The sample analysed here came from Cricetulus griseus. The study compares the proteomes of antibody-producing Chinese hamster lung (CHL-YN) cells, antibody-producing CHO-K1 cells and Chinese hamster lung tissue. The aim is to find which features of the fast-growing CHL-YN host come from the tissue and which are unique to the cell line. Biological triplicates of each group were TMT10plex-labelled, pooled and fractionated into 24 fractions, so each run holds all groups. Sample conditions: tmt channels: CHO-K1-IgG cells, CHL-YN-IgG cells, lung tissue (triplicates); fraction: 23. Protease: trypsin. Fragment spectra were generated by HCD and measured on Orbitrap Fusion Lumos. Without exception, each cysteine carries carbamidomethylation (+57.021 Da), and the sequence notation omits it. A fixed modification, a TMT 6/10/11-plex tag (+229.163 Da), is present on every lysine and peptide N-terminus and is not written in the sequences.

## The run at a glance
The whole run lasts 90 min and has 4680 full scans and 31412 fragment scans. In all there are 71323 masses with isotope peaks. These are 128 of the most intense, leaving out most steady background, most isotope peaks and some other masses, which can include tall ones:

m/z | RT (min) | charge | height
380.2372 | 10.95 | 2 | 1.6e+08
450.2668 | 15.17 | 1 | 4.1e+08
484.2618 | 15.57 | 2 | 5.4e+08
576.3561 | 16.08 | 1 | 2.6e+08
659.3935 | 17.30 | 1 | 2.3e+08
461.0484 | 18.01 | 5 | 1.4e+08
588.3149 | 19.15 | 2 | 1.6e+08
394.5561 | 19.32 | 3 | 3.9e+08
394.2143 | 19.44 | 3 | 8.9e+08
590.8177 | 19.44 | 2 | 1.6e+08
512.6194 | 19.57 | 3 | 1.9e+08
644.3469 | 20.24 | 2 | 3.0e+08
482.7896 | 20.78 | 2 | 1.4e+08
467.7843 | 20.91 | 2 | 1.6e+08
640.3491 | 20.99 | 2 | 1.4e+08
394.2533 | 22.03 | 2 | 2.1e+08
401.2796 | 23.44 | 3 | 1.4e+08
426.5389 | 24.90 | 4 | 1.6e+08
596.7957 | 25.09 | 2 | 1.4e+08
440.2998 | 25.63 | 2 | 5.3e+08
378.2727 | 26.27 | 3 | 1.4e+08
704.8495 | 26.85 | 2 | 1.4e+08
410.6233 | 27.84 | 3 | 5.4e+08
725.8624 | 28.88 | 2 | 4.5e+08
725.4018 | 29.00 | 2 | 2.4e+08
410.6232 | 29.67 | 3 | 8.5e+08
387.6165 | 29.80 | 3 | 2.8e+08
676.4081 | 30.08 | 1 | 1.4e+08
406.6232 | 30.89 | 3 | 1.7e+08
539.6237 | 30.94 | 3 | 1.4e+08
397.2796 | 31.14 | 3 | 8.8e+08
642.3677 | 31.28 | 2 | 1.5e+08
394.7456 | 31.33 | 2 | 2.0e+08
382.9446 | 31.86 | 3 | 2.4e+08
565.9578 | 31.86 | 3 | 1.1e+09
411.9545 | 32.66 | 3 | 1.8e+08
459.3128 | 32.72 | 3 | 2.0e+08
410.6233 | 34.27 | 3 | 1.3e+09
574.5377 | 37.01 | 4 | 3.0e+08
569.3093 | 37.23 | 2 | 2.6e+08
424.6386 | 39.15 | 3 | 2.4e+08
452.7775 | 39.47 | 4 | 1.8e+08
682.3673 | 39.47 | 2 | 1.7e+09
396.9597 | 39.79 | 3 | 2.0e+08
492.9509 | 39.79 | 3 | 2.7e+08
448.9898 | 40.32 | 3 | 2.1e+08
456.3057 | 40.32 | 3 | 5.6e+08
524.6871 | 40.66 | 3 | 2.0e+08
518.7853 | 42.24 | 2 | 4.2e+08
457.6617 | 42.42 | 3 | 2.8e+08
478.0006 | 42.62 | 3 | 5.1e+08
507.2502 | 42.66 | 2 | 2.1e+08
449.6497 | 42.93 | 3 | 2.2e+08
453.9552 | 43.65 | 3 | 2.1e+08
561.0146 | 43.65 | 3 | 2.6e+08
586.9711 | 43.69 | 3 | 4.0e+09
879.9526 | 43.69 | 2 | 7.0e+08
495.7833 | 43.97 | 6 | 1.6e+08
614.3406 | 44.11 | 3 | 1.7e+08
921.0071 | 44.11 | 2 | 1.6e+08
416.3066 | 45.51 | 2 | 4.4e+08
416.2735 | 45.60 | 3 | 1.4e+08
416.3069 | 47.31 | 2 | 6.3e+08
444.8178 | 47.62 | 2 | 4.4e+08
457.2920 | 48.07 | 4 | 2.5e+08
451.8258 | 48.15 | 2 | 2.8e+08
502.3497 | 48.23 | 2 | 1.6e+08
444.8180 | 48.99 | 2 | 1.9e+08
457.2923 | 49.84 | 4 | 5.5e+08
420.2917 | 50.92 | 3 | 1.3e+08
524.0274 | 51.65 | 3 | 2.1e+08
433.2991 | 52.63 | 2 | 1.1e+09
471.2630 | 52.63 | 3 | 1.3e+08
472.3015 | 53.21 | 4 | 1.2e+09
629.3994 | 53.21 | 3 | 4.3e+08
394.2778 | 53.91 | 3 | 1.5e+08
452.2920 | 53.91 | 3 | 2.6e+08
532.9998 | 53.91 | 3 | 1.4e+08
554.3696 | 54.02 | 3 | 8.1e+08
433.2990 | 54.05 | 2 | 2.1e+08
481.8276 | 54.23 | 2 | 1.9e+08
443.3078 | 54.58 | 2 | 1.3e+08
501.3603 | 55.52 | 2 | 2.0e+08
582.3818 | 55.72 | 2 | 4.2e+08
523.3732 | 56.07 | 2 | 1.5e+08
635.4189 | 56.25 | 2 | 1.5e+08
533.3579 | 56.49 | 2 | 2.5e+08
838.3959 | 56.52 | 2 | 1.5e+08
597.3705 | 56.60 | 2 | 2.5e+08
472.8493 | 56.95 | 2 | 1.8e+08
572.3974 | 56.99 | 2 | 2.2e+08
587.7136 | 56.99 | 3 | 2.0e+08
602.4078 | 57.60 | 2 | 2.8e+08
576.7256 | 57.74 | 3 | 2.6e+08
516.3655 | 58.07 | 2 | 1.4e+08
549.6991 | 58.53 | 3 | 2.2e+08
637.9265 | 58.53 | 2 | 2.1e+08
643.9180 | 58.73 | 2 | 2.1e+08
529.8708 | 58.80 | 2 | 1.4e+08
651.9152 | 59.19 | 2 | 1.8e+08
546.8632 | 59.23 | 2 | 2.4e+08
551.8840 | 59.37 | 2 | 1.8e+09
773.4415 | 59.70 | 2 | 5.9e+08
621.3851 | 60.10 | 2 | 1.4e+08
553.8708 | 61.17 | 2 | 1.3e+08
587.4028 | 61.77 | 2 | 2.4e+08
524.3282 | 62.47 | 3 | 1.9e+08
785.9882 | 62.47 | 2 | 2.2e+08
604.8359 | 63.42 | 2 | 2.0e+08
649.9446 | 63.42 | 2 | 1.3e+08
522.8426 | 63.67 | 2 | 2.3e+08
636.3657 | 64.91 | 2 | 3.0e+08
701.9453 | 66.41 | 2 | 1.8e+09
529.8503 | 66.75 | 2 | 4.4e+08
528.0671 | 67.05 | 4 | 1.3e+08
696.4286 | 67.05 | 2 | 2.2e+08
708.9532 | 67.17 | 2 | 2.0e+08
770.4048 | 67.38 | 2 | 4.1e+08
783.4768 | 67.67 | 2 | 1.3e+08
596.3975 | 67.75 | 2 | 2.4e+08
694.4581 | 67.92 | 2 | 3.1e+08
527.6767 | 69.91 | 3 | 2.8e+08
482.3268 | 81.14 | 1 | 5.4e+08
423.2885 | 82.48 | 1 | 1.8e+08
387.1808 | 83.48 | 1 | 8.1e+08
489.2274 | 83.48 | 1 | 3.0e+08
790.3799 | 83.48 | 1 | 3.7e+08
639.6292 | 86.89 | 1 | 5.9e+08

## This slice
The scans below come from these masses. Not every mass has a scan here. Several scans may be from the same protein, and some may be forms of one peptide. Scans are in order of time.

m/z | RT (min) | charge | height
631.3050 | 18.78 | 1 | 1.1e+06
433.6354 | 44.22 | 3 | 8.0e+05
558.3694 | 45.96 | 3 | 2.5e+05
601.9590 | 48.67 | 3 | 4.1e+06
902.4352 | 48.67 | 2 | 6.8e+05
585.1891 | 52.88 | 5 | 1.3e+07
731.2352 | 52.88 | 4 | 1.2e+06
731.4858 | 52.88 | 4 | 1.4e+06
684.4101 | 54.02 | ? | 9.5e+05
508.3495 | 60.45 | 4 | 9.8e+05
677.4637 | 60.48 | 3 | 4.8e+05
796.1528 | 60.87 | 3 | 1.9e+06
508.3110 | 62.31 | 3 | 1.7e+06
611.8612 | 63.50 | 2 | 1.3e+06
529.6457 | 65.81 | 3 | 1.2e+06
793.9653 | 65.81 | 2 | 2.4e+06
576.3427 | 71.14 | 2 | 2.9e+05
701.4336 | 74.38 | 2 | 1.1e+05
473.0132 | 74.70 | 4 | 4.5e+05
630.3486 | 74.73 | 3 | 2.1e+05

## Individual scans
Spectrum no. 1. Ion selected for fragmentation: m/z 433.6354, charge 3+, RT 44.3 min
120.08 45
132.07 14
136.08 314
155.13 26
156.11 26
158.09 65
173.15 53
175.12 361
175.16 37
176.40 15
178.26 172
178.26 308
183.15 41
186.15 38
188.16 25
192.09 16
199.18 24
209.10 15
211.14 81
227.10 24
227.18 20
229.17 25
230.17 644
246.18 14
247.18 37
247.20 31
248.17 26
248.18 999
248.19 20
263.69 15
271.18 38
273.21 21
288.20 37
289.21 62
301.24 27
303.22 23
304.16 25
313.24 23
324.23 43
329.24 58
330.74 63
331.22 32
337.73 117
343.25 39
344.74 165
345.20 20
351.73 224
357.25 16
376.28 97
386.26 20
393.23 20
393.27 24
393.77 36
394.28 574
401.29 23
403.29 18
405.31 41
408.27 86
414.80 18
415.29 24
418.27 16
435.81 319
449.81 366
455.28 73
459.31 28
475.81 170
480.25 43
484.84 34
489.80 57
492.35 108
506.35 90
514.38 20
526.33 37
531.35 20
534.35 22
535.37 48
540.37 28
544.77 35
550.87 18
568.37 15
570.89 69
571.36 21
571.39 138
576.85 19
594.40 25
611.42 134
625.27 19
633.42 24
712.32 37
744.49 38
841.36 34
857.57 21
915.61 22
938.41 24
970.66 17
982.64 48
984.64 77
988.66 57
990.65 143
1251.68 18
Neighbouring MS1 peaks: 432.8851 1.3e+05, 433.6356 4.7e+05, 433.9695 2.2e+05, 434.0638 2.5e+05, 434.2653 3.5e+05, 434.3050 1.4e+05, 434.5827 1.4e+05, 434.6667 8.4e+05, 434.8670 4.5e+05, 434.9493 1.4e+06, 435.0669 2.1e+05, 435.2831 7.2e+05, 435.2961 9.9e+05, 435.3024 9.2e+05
Ions assigned: y1 at 175.12, y2 at 288.20, y3 at 401.29, y4 at 514.38, y5 at 611.42, y6(2+) at 484.84, b1 at 331.22, b2(2+) at 344.74, b3(2+) at 393.27, b4(2+) at 449.81, b5(2+) at 506.35, y1-17 at 158.09, y2-17 at 271.18, y5-17 at 594.40, a1 at 303.22, intact tag at 230.17
Best match: TKPLIIR [probable]

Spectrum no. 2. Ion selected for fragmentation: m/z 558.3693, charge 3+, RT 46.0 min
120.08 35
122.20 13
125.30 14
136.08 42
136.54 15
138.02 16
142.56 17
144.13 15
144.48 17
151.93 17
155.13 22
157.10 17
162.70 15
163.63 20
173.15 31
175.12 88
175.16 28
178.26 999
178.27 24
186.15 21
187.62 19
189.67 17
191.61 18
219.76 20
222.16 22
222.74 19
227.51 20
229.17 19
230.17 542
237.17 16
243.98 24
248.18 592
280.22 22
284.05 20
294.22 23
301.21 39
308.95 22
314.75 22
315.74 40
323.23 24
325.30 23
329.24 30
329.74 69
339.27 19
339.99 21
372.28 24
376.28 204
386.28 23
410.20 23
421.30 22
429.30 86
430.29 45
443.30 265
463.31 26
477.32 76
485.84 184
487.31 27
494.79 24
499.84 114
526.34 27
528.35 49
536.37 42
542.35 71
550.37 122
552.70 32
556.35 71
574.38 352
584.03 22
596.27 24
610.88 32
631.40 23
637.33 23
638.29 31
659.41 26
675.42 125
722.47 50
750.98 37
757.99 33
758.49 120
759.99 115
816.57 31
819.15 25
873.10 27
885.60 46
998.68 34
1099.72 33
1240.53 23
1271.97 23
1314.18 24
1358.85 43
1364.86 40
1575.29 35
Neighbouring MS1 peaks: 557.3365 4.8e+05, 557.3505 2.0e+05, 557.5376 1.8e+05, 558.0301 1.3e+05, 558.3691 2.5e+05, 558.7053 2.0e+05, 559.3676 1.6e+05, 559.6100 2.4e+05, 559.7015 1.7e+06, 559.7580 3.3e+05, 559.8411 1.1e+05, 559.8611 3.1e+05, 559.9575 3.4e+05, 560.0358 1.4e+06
Ions assigned: y1 at 376.28, y2 at 477.32, y3 at 574.38, y4 at 675.42, b1 at 301.21, b2(2+) at 329.74, b3(2+) at 386.28, b4 at 885.60, b4(2+) at 443.30, b5 at 998.68, b5(2+) at 499.84, b6 at 1099.72, b6(2+) at 550.37, prec-17(3+) at 552.70, intact tag at 230.17
Best match: AKLNITPTK [confident]

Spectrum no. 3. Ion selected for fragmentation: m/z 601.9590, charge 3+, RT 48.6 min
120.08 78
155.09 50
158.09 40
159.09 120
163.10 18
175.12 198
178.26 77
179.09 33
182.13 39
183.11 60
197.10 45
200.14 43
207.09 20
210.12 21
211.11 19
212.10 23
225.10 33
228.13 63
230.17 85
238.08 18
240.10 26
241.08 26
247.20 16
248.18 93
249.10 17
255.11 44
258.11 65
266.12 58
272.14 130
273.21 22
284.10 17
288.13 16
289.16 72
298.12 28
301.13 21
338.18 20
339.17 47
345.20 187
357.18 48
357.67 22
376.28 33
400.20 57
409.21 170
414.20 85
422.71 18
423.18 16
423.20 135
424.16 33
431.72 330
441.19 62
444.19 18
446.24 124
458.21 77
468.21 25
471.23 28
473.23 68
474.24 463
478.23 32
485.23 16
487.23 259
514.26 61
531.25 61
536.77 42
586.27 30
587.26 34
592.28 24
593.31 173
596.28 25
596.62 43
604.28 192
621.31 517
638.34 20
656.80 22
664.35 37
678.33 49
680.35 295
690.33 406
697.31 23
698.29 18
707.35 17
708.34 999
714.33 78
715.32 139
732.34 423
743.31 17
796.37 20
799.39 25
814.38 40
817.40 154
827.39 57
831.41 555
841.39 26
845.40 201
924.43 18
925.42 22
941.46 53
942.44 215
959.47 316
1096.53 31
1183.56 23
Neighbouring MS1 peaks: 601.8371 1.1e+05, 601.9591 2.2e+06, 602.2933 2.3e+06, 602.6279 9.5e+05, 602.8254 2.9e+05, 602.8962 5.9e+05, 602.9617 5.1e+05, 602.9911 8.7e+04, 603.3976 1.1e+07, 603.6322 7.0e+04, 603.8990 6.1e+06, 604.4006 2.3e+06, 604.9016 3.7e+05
Ions assigned: y1 at 175.12, y2 at 289.16, y4 at 604.28, y5 at 732.34, y6 at 831.41, y7 at 959.47, y8 at 1096.53, y9 at 1183.56, y9(2+) at 592.28, b1 at 345.20, b2 at 474.24, b3 at 621.31, b4 at 708.34, b5 at 845.40, b5(2+) at 423.20, b6(2+) at 487.23, b7(2+) at 536.77, y1-17 at 158.09, y2-17 at 272.14, y3-17 at 458.21, y4-18 at 586.27, y4-17 at 587.26, y5-18 at 714.33, y5-17 at 715.32, y5-18(2+) at 357.67, y6-17 at 814.38, y7-18 at 941.46, y7-17 at 942.44, y7-18(2+) at 471.23, b4-18 at 690.33, b5-18 at 827.39, b5-18(2+) at 414.20, b6-18(2+) at 478.23, b9-17(2+) at 656.80, a2 at 446.24, a3 at 593.31, a4 at 680.35, a5 at 817.40, prec-17(3+) at 596.28, SH-28 internal at 197.10, QV-28 internal at 200.14, SH-18 internal at 207.09, SH internal at 225.10, QV internal at 228.13, QE-18 internal at 240.10, QE internal at 258.11, HQ internal at 266.12, WN internal at 301.13, VQE-18 internal at 339.17, VQE internal at 357.18, QEW internal at 444.19, QVQE internal at 485.23, immonium F at 120.08, immonium W at 159.09, intact tag at 230.17, prec-17(3+) 13C at 596.62
Best match: DEFSHQVQEWNR [confident]

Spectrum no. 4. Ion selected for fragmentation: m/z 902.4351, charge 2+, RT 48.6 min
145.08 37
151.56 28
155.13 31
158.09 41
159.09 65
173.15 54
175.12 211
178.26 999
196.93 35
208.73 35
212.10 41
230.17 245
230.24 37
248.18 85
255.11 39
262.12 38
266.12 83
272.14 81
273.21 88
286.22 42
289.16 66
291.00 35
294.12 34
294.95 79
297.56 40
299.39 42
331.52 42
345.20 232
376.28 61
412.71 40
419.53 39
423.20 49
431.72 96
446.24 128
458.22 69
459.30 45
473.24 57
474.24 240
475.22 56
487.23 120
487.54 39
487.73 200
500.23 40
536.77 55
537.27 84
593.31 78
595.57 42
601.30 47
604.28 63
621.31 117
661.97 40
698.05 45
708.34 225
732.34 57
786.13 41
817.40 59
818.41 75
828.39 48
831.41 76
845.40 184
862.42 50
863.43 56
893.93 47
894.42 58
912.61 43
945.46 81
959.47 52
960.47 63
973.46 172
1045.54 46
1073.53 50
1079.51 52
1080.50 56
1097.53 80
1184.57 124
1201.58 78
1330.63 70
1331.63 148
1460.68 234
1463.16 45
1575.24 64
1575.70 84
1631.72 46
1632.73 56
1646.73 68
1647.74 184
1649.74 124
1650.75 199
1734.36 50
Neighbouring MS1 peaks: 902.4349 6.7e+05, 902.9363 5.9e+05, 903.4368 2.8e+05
The same neutral mass as scan 3, at another charge and at about the same time. Shared peaks include scan 3's b6(2+), b7(2+), y1, y2, y4, y5, y6 and y7.
Ions assigned: y1 at 175.12, y2 at 289.16, y4 at 604.28, y5 at 732.34, y6 at 831.41, y7 at 959.47, y10 at 1330.63, b1 at 345.20, b2 at 474.24, b3 at 621.31, b4 at 708.34, b5 at 845.40, b6 at 973.46, b6(2+) at 487.23, b7(2+) at 536.77, y1-17 at 158.09, y2-17 at 272.14, y3-17 at 458.22, y8-17 at 1079.51, a2 at 446.24, a3 at 593.31, a5 at 817.40, a6 at 945.46, prec-17(2+) at 893.93, immonium W at 159.09, intact tag at 230.17, prec-17(2+) 13C at 894.42
Best match: DEFSHQVQEWNR [confident]

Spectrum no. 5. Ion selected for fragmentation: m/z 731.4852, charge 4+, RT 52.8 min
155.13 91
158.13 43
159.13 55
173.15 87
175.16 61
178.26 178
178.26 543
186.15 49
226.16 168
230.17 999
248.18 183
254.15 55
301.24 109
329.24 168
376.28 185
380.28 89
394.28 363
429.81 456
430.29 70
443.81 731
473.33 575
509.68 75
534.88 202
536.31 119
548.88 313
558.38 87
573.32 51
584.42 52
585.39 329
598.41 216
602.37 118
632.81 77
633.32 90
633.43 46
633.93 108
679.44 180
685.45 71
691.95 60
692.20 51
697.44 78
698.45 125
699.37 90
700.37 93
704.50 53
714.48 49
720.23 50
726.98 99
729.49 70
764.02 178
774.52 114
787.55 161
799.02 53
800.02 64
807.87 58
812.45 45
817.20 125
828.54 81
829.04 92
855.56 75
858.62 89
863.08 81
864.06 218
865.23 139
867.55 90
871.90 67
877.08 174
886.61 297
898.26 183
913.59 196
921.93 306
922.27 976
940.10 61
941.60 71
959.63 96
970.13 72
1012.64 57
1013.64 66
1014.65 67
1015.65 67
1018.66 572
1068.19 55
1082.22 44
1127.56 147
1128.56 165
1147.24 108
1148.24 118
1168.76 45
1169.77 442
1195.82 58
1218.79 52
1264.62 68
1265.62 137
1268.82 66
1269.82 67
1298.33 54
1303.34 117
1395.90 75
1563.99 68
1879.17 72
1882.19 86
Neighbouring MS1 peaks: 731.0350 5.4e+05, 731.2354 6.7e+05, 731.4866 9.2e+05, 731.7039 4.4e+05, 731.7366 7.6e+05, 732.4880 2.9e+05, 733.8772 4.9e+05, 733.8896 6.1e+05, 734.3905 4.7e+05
Ions assigned: y1 at 376.28, y2 at 473.33, y3 at 602.37, y4 at 959.63, y6 at 1169.77, y6(2+) at 585.39, y7(2+) at 764.02, y7(3+) at 509.68, y8(2+) at 828.54, y9(2+) at 864.06, y10(2+) at 913.59, y11(2+) at 970.13, y12(2+) at 1018.66, y12(3+) at 679.44, y13(2+) at 1068.19, y15(3+) at 865.23, b1 at 329.24, b2 at 430.29, b3 at 787.55, b3(2+) at 394.28, b4 at 886.61, b4(2+) at 443.81, b6(2+) at 548.88, b7 at 1195.82, b7(2+) at 598.41, b8(2+) at 633.93, b9 at 1395.90, b9(2+) at 698.45, b10(2+) at 877.08, b14(3+) at 817.20, a1 at 301.24, a4 at 858.62, prec-17(4+) at 726.98, TKV internal at 558.38, EKPL internal at 697.44, PLVAEK internal at 867.55, intact tag at 230.17, y8(2+) 13C at 829.04
Best match: VTKVPLVAEKPLKEPK via the M+1 peak [confident]

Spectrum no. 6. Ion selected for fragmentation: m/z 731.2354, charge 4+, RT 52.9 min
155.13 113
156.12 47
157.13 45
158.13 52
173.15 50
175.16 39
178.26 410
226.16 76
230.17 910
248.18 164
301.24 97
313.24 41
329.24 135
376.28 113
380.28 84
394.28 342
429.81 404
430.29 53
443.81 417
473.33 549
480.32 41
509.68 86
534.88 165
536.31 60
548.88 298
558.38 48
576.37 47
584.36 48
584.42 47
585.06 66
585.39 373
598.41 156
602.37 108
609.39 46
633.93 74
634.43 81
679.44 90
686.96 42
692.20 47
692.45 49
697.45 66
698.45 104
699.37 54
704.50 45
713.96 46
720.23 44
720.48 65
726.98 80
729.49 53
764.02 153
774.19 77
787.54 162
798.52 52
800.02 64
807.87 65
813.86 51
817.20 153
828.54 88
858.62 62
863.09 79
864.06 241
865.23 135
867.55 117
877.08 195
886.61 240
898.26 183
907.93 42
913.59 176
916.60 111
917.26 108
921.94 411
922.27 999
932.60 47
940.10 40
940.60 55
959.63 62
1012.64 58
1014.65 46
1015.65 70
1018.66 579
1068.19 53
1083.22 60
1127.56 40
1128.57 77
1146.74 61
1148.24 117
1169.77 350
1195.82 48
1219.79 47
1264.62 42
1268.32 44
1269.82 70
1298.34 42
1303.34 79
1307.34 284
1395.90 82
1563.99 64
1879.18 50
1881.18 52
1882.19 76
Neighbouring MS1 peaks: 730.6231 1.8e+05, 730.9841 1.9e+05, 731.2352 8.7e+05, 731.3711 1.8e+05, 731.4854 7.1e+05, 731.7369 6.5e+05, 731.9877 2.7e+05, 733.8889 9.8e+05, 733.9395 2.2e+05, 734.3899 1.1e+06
Ions assigned: y1 at 376.28, y2 at 473.33, y3 at 602.37, y4 at 959.63, y4(2+) at 480.32, y6 at 1169.77, y6(2+) at 585.39, y7(2+) at 764.02, y7(3+) at 509.68, y8(2+) at 828.54, y9(2+) at 864.06, y9(3+) at 576.37, y10(2+) at 913.59, y10(3+) at 609.39, y12(2+) at 1018.66, y12(3+) at 679.44, y13(2+) at 1068.19, y15(3+) at 865.23, b1 at 329.24, b2 at 430.29, b3 at 787.54, b3(2+) at 394.28, b4 at 886.61, b4(2+) at 443.81, b6(2+) at 548.88, b7 at 1195.82, b7(2+) at 598.41, b8(2+) at 633.93, b9 at 1395.90, b9(2+) at 698.45, b10(2+) at 877.08, b10(3+) at 585.06, b13(3+) at 774.19, b14(3+) at 817.20, y3-18 at 584.36, b11-18(2+) at 916.60, a1 at 301.24, a4 at 858.62, prec-17(4+) at 726.98, TKV internal at 558.38, EKPL internal at 697.45, PLVAEK internal at 867.55, intact tag at 230.17, b8(2+) 13C at 634.43
Best match: VTKVPLVAEKPLKEPK [confident]

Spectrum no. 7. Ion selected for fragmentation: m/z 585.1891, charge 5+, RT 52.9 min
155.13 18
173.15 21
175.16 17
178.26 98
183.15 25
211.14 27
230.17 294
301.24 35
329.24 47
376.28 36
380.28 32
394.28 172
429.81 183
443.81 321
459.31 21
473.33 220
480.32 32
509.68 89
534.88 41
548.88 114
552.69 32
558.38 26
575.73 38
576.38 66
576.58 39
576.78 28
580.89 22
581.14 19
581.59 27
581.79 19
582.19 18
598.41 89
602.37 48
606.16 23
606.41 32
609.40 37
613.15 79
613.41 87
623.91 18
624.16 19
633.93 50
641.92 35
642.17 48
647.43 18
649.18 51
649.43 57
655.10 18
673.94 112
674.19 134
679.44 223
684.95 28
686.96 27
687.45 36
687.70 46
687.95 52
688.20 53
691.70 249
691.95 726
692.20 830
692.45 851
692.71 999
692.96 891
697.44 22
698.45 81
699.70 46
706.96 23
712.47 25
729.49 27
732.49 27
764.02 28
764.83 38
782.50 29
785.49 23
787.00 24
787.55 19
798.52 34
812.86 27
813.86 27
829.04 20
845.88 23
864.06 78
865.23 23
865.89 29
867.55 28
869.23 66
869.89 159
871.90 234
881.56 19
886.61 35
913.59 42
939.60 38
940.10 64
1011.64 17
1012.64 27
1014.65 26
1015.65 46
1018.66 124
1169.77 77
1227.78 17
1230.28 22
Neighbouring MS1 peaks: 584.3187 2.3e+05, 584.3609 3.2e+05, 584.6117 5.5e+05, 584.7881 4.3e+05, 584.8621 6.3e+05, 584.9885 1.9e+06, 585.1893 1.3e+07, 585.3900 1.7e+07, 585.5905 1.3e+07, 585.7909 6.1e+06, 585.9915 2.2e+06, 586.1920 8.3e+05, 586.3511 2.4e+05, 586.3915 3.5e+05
The same neutral mass as scan 6, in a different charge state and at about the same time. Recurring here: that scan's y7(3+), y9(2+), y9(3+), y10(2+), y10(3+), y12(2+), y12(3+) and y15(3+).
Ions assigned: y1 at 376.28, y2 at 473.33, y3 at 602.37, y4(2+) at 480.32, y6 at 1169.77, y7(2+) at 764.02, y7(3+) at 509.68, y8(3+) at 552.69, y9(2+) at 864.06, y9(3+) at 576.38, y10(2+) at 913.59, y10(3+) at 609.40, y12(2+) at 1018.66, y12(3+) at 679.44, y13(3+) at 712.47, y15(3+) at 865.23, b1 at 329.24, b3 at 787.55, b3(2+) at 394.28, b4 at 886.61, b4(2+) at 443.81, b6(2+) at 548.88, b7(2+) at 598.41, b8(2+) at 633.93, b9(2+) at 698.45, b12(3+) at 655.10, a1 at 301.24, prec-18(5+) at 581.59, prec-17(5+) at 581.79, TKV internal at 558.38, EKPL internal at 697.44, PLVAEK internal at 867.55, intact tag at 230.17
Best match: VTKVPLVAEKPLKEPK [confident]

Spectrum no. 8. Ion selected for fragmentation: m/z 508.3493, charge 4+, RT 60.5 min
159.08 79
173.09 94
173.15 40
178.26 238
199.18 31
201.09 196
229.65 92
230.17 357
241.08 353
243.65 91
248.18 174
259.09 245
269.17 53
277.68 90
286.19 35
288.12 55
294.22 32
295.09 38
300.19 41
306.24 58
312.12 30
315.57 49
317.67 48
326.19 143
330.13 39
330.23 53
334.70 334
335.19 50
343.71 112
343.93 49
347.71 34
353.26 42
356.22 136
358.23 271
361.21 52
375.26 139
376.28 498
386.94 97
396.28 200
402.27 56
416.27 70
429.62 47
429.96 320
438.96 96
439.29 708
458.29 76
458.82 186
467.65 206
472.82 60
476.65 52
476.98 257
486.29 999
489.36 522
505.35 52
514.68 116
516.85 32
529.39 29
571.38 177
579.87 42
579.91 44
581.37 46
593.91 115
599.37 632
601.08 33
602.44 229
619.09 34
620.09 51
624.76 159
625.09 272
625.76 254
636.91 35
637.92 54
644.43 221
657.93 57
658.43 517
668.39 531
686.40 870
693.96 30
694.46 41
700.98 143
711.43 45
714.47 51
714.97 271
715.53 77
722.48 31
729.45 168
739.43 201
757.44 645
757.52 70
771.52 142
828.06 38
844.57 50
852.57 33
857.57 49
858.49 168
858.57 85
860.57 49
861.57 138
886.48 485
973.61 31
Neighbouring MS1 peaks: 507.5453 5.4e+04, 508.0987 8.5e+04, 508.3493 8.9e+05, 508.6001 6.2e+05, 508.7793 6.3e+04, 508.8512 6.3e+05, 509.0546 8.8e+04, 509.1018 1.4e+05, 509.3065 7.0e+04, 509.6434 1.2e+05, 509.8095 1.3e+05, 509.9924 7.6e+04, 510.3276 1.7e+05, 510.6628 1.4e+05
Ions assigned: y1 at 376.28, y2 at 489.36, y3 at 602.44, y4 at 715.53, y5 at 844.57, y6 at 973.61, y8(2+) at 722.48, b1(2+) at 294.22, b2(3+) at 315.57, b3(2+) at 529.39, b3(3+) at 353.26, b4(2+) at 593.91, b4(3+) at 396.28, b5(2+) at 658.43, b5(3+) at 439.29, b6(2+) at 714.97, b6(3+) at 476.98, b7(2+) at 771.52, b7(3+) at 514.68, b8(2+) at 828.06, intact tag at 230.17
Best match: KKLEELLIK [confident]

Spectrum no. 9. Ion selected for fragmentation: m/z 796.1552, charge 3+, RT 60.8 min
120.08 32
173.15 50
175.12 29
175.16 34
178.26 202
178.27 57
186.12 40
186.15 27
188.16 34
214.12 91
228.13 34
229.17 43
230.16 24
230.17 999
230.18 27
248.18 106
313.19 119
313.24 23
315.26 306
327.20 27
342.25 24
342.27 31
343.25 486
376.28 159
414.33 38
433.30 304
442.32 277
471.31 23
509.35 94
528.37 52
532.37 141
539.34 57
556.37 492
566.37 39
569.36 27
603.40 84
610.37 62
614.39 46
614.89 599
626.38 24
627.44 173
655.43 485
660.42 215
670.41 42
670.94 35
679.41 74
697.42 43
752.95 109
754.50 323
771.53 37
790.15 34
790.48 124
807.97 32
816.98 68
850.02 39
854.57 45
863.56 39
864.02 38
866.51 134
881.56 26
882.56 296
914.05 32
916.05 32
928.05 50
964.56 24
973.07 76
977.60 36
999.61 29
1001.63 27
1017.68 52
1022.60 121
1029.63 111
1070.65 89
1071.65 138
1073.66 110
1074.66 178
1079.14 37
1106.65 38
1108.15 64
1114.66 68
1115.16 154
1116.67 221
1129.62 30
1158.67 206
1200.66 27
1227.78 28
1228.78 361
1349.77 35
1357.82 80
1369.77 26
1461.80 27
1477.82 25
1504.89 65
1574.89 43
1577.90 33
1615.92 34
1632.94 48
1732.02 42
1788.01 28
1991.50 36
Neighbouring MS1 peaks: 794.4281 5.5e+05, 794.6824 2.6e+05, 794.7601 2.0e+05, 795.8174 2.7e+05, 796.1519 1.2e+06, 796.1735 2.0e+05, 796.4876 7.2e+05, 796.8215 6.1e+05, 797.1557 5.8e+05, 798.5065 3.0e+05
Ions assigned: y1 at 376.28, y2 at 433.30, y3 at 532.37, y4 at 603.40, y5 at 660.42, y6 at 1017.68, y6(2+) at 509.35, y7(2+) at 566.37, y8 at 1228.78, y8(2+) at 614.89, y9 at 1357.82, y9(2+) at 679.41, y10 at 1504.89, y10(2+) at 752.95, y11 at 1632.94, y11(2+) at 816.98, y12 at 1732.02, y12(2+) at 866.51, y13(2+) at 916.05, y14(2+) at 973.07, y15(2+) at 1022.60, b1 at 343.25, b2 at 442.32, b3 at 556.37, b4 at 655.43, b5 at 754.50, b6 at 882.56, b7 at 1029.63, b8 at 1158.67, b10 at 1369.77, b11(2+) at 864.02, b13(2+) at 928.05, y9-18(2+) at 670.41, y11-17 at 1615.92, y11-18(2+) at 807.97, y14-17(2+) at 964.56, b3-17 at 539.34, a1 at 315.26, a2 at 414.33, a3 at 528.37, a4 at 627.44, a6 at 854.57, a7 at 1001.63, prec-18(3+) at 790.15, prec-17(3+) at 790.48, VN-28 internal at 186.12, VN internal at 214.12, VQ internal at 228.13, VNV internal at 313.19, VVQ internal at 327.20, PNK internal at 569.36, PNKG internal at 626.38, PNKGA internal at 697.42, immonium F at 120.08, intact tag at 230.17
Best match: IVNVVQFEPNKGAVGK [confident]

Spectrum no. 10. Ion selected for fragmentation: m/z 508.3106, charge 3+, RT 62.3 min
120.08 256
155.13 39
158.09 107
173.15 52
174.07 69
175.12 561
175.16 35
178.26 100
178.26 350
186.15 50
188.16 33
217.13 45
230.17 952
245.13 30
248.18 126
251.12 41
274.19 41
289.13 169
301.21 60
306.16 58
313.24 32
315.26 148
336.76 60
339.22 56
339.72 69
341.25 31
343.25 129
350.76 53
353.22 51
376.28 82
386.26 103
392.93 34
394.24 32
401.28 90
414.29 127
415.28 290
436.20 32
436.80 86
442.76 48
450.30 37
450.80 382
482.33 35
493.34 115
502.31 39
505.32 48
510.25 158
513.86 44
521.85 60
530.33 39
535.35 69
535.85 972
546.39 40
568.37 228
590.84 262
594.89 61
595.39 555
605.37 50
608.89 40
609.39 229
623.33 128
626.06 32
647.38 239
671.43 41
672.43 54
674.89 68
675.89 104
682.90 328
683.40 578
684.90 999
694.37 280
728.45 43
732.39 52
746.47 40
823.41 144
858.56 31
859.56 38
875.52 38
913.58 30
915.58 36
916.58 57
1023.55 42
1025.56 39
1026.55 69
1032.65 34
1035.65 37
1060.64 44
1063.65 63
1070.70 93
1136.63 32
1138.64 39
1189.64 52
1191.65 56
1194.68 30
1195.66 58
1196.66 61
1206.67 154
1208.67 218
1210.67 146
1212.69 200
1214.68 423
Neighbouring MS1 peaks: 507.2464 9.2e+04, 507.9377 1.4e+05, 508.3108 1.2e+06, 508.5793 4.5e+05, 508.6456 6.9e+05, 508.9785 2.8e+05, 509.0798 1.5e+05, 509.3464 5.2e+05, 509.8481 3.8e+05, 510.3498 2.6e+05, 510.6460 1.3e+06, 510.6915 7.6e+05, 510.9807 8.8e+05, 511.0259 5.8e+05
Ions assigned: y1 at 175.12, y2 at 306.16, y4 at 510.25, y5 at 623.33, y6 at 694.37, y7 at 823.41, y8(2+) at 590.84, b1 at 343.25, b2(2+) at 350.76, b3(2+) at 415.28, b4(2+) at 450.80, b6 at 1070.70, b6(2+) at 535.85, b7(2+) at 609.39, y1-17 at 158.09, y2-17 at 289.13, y3-17 at 436.20, a1 at 315.26, prec-18(3+) at 502.31, KEAL internal at 671.43, immonium F at 120.08, intact tag at 230.17
Best match: IKEALGFMR [confident]

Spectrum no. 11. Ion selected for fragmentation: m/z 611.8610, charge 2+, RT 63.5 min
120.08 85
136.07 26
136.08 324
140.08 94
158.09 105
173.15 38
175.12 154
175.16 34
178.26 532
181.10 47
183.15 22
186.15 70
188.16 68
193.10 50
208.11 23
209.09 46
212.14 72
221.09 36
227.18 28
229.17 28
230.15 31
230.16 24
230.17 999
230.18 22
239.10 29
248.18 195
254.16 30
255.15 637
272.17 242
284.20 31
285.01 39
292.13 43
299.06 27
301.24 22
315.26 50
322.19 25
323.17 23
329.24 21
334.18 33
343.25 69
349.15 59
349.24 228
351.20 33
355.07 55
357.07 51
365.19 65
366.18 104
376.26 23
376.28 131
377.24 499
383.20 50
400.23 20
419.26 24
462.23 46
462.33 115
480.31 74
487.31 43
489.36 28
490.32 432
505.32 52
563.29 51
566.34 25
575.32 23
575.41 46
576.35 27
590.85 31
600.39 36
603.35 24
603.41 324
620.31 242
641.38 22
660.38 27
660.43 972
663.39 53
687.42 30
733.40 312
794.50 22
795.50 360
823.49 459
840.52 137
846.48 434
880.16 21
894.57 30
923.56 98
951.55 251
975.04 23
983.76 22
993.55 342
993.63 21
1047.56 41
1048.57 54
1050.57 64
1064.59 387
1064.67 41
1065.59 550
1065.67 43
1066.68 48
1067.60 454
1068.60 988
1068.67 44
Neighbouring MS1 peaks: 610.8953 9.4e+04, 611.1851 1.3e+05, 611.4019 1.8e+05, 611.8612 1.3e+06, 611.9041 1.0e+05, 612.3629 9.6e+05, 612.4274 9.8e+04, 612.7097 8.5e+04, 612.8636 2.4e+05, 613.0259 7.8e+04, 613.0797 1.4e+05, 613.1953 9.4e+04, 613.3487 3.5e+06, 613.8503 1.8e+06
Ions assigned: y1 at 175.12, y2 at 272.17, y3 at 400.23, y4 at 563.29, y5 at 620.31, y6 at 733.40, y7 at 846.48, b1 at 377.24, b2 at 490.32, b3 at 603.41, b4 at 660.43, b5 at 823.49, b6 at 951.55, y1-17 at 158.09, y2-18 at 254.16, y2-17 at 255.15, y3-17 at 383.20, a1 at 349.24, a2 at 462.33, a3 at 575.41, a5 at 795.50, a6 at 923.56, prec-17(2+) at 603.35, GY-28 internal at 193.10, GY internal at 221.09, LL internal at 227.18, LLG internal at 284.20, YQ internal at 292.13, LGY internal at 334.18, GYQ internal at 349.15, LGYQ internal at 462.23, immonium F at 120.08, immonium Y at 136.08, intact tag at 230.17
Best match: FLLGYQPR [confident]

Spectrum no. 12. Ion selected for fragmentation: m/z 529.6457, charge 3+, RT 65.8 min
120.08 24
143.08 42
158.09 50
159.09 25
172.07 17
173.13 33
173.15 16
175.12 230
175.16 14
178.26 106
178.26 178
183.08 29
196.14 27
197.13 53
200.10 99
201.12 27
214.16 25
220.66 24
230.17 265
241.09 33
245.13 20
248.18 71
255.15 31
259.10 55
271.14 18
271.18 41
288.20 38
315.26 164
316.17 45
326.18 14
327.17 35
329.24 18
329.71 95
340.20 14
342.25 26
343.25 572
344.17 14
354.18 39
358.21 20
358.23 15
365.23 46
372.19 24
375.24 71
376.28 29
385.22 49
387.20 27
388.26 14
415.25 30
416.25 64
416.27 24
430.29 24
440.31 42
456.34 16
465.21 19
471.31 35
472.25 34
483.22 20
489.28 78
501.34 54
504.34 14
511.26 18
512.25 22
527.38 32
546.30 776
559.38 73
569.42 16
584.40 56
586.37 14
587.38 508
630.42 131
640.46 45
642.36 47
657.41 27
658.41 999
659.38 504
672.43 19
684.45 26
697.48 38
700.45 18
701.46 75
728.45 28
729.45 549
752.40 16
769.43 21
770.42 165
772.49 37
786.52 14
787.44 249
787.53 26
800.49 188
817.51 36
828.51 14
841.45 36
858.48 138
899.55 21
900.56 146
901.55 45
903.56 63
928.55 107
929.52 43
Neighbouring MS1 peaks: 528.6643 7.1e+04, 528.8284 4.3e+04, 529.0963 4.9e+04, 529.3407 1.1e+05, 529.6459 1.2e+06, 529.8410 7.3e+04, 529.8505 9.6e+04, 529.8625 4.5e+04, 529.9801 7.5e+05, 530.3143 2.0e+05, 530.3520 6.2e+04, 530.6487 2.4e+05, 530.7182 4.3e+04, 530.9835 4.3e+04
Ions assigned: y1 at 175.12, y2 at 288.20, y3 at 375.24, y4 at 489.28, y5 at 546.30, y6 at 659.38, y7 at 787.44, y8 at 858.48, y9 at 929.52, b1 at 343.25, b2 at 440.31, b3 at 587.38, b4 at 658.41, b5 at 729.45, b6 at 800.49, b7 at 928.55, y1-17 at 158.09, y2-17 at 271.18, y3-17 at 358.21, y4-17 at 472.25, y6-17 at 642.36, y7-18 at 769.43, y7-17 at 770.42, y7-18(2+) at 385.22, y8-17 at 841.45, a1 at 315.26, a3 at 559.38, a4 at 630.42, a5 at 701.46, a6 at 772.49, AA internal at 143.08, GN internal at 172.07, SI-28 internal at 173.13, AQ internal at 200.10, SI internal at 201.12, GNS-18 internal at 241.09, PF internal at 245.13, GNS internal at 259.10, AAQ internal at 271.14, PFA internal at 316.17, IGNS internal at 372.19, PFAA internal at 387.20, immonium F at 120.08, intact tag at 230.17
Best match: LPFAAAQIGNSIR [confident]

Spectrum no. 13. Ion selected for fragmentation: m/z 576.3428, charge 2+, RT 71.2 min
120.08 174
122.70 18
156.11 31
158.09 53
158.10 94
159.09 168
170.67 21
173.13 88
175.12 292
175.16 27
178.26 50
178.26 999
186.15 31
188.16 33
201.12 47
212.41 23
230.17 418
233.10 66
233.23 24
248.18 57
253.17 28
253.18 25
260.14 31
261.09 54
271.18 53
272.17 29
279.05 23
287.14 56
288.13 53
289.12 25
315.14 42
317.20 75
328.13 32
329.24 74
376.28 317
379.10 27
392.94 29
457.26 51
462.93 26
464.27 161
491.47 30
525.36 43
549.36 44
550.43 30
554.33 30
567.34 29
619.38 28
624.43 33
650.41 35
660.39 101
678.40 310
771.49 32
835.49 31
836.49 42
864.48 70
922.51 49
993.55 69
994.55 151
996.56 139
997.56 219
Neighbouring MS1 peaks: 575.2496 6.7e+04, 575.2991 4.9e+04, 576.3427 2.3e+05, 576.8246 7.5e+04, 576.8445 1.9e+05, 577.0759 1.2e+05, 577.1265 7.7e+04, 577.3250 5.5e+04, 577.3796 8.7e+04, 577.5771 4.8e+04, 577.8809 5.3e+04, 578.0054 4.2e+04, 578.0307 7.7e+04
Ions assigned: y1 at 175.12, y6 at 835.49, b1 at 317.20, b2 at 464.27, b4 at 678.40, b5 at 864.48, y1-17 at 158.09, y2-17 at 271.18, y3-17 at 457.26, b4-18 at 660.39, a3 at 549.36, a4 at 650.41, a5 at 836.49, prec-18(2+) at 567.34, immonium F at 120.08, immonium W at 159.09, intact tag at 230.17
Best match: SFITWLR [probable]

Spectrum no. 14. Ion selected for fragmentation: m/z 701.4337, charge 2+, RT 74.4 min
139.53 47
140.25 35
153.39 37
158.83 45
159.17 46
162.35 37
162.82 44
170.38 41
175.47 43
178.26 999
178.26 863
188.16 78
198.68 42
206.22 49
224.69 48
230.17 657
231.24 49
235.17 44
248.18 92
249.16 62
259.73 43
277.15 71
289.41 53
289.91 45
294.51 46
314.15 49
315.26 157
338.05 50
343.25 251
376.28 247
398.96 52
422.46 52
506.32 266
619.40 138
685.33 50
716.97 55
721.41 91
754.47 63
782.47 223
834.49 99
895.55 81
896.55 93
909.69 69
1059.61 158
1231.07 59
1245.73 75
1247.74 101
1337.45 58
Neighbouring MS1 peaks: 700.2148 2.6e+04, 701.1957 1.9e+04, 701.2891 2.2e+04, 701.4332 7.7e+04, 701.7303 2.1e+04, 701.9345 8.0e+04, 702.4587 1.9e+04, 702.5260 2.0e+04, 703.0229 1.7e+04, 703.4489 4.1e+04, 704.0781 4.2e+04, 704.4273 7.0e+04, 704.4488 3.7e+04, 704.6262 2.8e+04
Ions assigned: y1 at 376.28, y5 at 896.55, y6 at 1059.61, b1 at 343.25, b2 at 506.32, b3 at 619.40, b4 at 782.47, b5 at 895.55, a1 at 315.26, a4 at 754.47, intact tag at 230.17
Best match: IYLYLMK [confident]

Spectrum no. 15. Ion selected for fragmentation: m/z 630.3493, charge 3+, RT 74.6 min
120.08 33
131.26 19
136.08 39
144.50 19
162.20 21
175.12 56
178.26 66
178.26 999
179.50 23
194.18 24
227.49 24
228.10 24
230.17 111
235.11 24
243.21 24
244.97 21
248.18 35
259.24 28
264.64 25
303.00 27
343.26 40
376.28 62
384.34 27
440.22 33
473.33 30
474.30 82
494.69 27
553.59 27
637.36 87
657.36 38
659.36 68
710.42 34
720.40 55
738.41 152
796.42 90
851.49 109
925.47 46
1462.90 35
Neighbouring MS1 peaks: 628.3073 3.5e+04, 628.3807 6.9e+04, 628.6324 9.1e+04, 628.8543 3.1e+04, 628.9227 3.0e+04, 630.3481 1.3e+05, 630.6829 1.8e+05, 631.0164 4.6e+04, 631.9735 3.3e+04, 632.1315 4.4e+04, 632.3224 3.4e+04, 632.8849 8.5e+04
Ions assigned: y1 at 175.12, y5 at 659.36, y6 at 796.42, y7 at 925.47, b1 at 343.26, b2 at 474.30, b3 at 637.36, b4 at 738.41, b5 at 851.49, b4-18 at 720.40, b9-18(2+) at 657.36, a4 at 710.42, immonium F at 120.08, immonium Y at 136.08, intact tag at 230.17
Best match: IMYTILEHTFHVR [confident]

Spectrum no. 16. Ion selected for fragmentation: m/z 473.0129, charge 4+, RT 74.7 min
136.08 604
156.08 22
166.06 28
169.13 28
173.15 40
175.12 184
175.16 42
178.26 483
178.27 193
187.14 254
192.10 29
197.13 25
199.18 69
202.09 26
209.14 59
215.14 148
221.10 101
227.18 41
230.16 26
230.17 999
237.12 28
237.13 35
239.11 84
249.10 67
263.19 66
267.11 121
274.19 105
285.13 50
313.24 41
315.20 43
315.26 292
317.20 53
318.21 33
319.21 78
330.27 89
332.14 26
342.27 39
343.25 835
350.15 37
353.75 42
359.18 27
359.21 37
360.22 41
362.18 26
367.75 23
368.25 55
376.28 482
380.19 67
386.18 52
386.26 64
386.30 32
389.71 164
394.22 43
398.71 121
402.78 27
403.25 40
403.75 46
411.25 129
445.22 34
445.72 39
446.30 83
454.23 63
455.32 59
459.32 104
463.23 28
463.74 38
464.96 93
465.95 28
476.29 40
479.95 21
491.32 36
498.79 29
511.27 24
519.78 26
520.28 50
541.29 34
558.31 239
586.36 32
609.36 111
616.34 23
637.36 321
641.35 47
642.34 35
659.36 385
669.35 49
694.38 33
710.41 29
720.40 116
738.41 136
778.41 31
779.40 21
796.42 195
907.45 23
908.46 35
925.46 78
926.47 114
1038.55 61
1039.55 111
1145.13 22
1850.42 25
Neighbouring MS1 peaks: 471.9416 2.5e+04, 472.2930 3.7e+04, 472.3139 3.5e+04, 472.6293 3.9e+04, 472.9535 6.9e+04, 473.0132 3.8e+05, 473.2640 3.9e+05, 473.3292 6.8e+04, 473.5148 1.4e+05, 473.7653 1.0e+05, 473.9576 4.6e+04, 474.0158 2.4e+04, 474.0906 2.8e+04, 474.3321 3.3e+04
Same neutral mass as scan 15, in a different charge state and at about the same time. The peaks in common include that scan's b1, b3, b4, y1, y5, y6 and y7.
Ions assigned: y1 at 175.12, y2 at 274.19, y3 at 411.25, y4 at 558.31, y5 at 659.36, y6 at 796.42, y6(2+) at 398.71, y7 at 925.46, y7(2+) at 463.23, y8 at 1038.55, y8(2+) at 519.78, b1 at 343.25, b3 at 637.36, b4 at 738.41, y3-17 at 394.22, y4-17 at 541.29, y5-18 at 641.35, y5-17 at 642.34, y6-18 at 778.41, y6-17 at 779.40, y6-18(2+) at 389.71, y7-18 at 907.45, y7-18(2+) at 454.23, b4-18 at 720.40, a1 at 315.26, a2 at 446.30, a3 at 609.36, a4 at 710.41, TI-28 internal at 187.14, TI-18 internal at 197.13, IL-28 internal at 199.18, HV-28 internal at 209.14, TI internal at 215.14, HT-18 internal at 221.10, IL internal at 227.18, HV internal at 237.13, HT internal at 239.11, EH-18 internal at 249.10, EH internal at 267.11, FH internal at 285.13, LEH-18 internal at 362.18, LEH internal at 380.19, HTF internal at 386.18, immonium Y at 136.08, intact tag at 230.17
Best match: IMYTILEHTFHVR [confident]

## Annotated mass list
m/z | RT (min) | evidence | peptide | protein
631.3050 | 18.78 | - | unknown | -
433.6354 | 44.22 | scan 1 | TKPLIIR | Centromere-associated protein E (A0A061IRF6)
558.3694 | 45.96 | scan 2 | AKLNITPTK | Supt6h
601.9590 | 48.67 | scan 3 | DEFSHQVQEWNR | Supt6h
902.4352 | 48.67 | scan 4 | DEFSHQVQEWNR | Supt6h
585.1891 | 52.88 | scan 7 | VTKVPLVAEKPLKEPK | Gars1
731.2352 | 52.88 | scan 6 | VTKVPLVAEKPLKEPK | Gars1
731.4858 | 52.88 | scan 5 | VTKVPLVAEKPLKEPK via the M+1 peak | Gars1
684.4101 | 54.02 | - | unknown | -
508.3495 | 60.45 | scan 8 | KKLEELLIK | Supt6h
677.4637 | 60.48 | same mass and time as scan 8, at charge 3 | KKLEELLIK | Supt6h
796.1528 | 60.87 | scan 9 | IVNVVQFEPNKGAVGK | Gars1
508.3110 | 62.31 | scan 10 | IKEALGFMR | Supt6h
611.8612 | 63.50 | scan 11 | FLLGYQPR | Supt6h
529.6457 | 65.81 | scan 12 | LPFAAAQIGNSIR | a variant or close relative of Gars1
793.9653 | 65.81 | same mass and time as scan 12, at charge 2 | LPFAAAQIGNSIR | a variant or close relative of Gars1
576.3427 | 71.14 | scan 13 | SFITWLR | Sec24b
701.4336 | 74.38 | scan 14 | IYLYLMK | Gars1
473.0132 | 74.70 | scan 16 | IMYTILEHTFHVR | Gars1
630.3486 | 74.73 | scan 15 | IMYTILEHTFHVR | Gars1

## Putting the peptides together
- Scans 2, 3, 4, 8, 10 and 11: 5 peptides of Transcription elongation factor SPT6 (Supt6h, G3IGH6). These scans cover residues 358-366, 613-621, 695-706, 1440-1448 and 1471-1478 of its 1725 residues.
- Scans 5, 6, 7, 9, 12, 14, 15 and 16: 5 peptides of Glycine--tRNA ligase (Gars1, A0A9J7JZ26) or of its close relatives.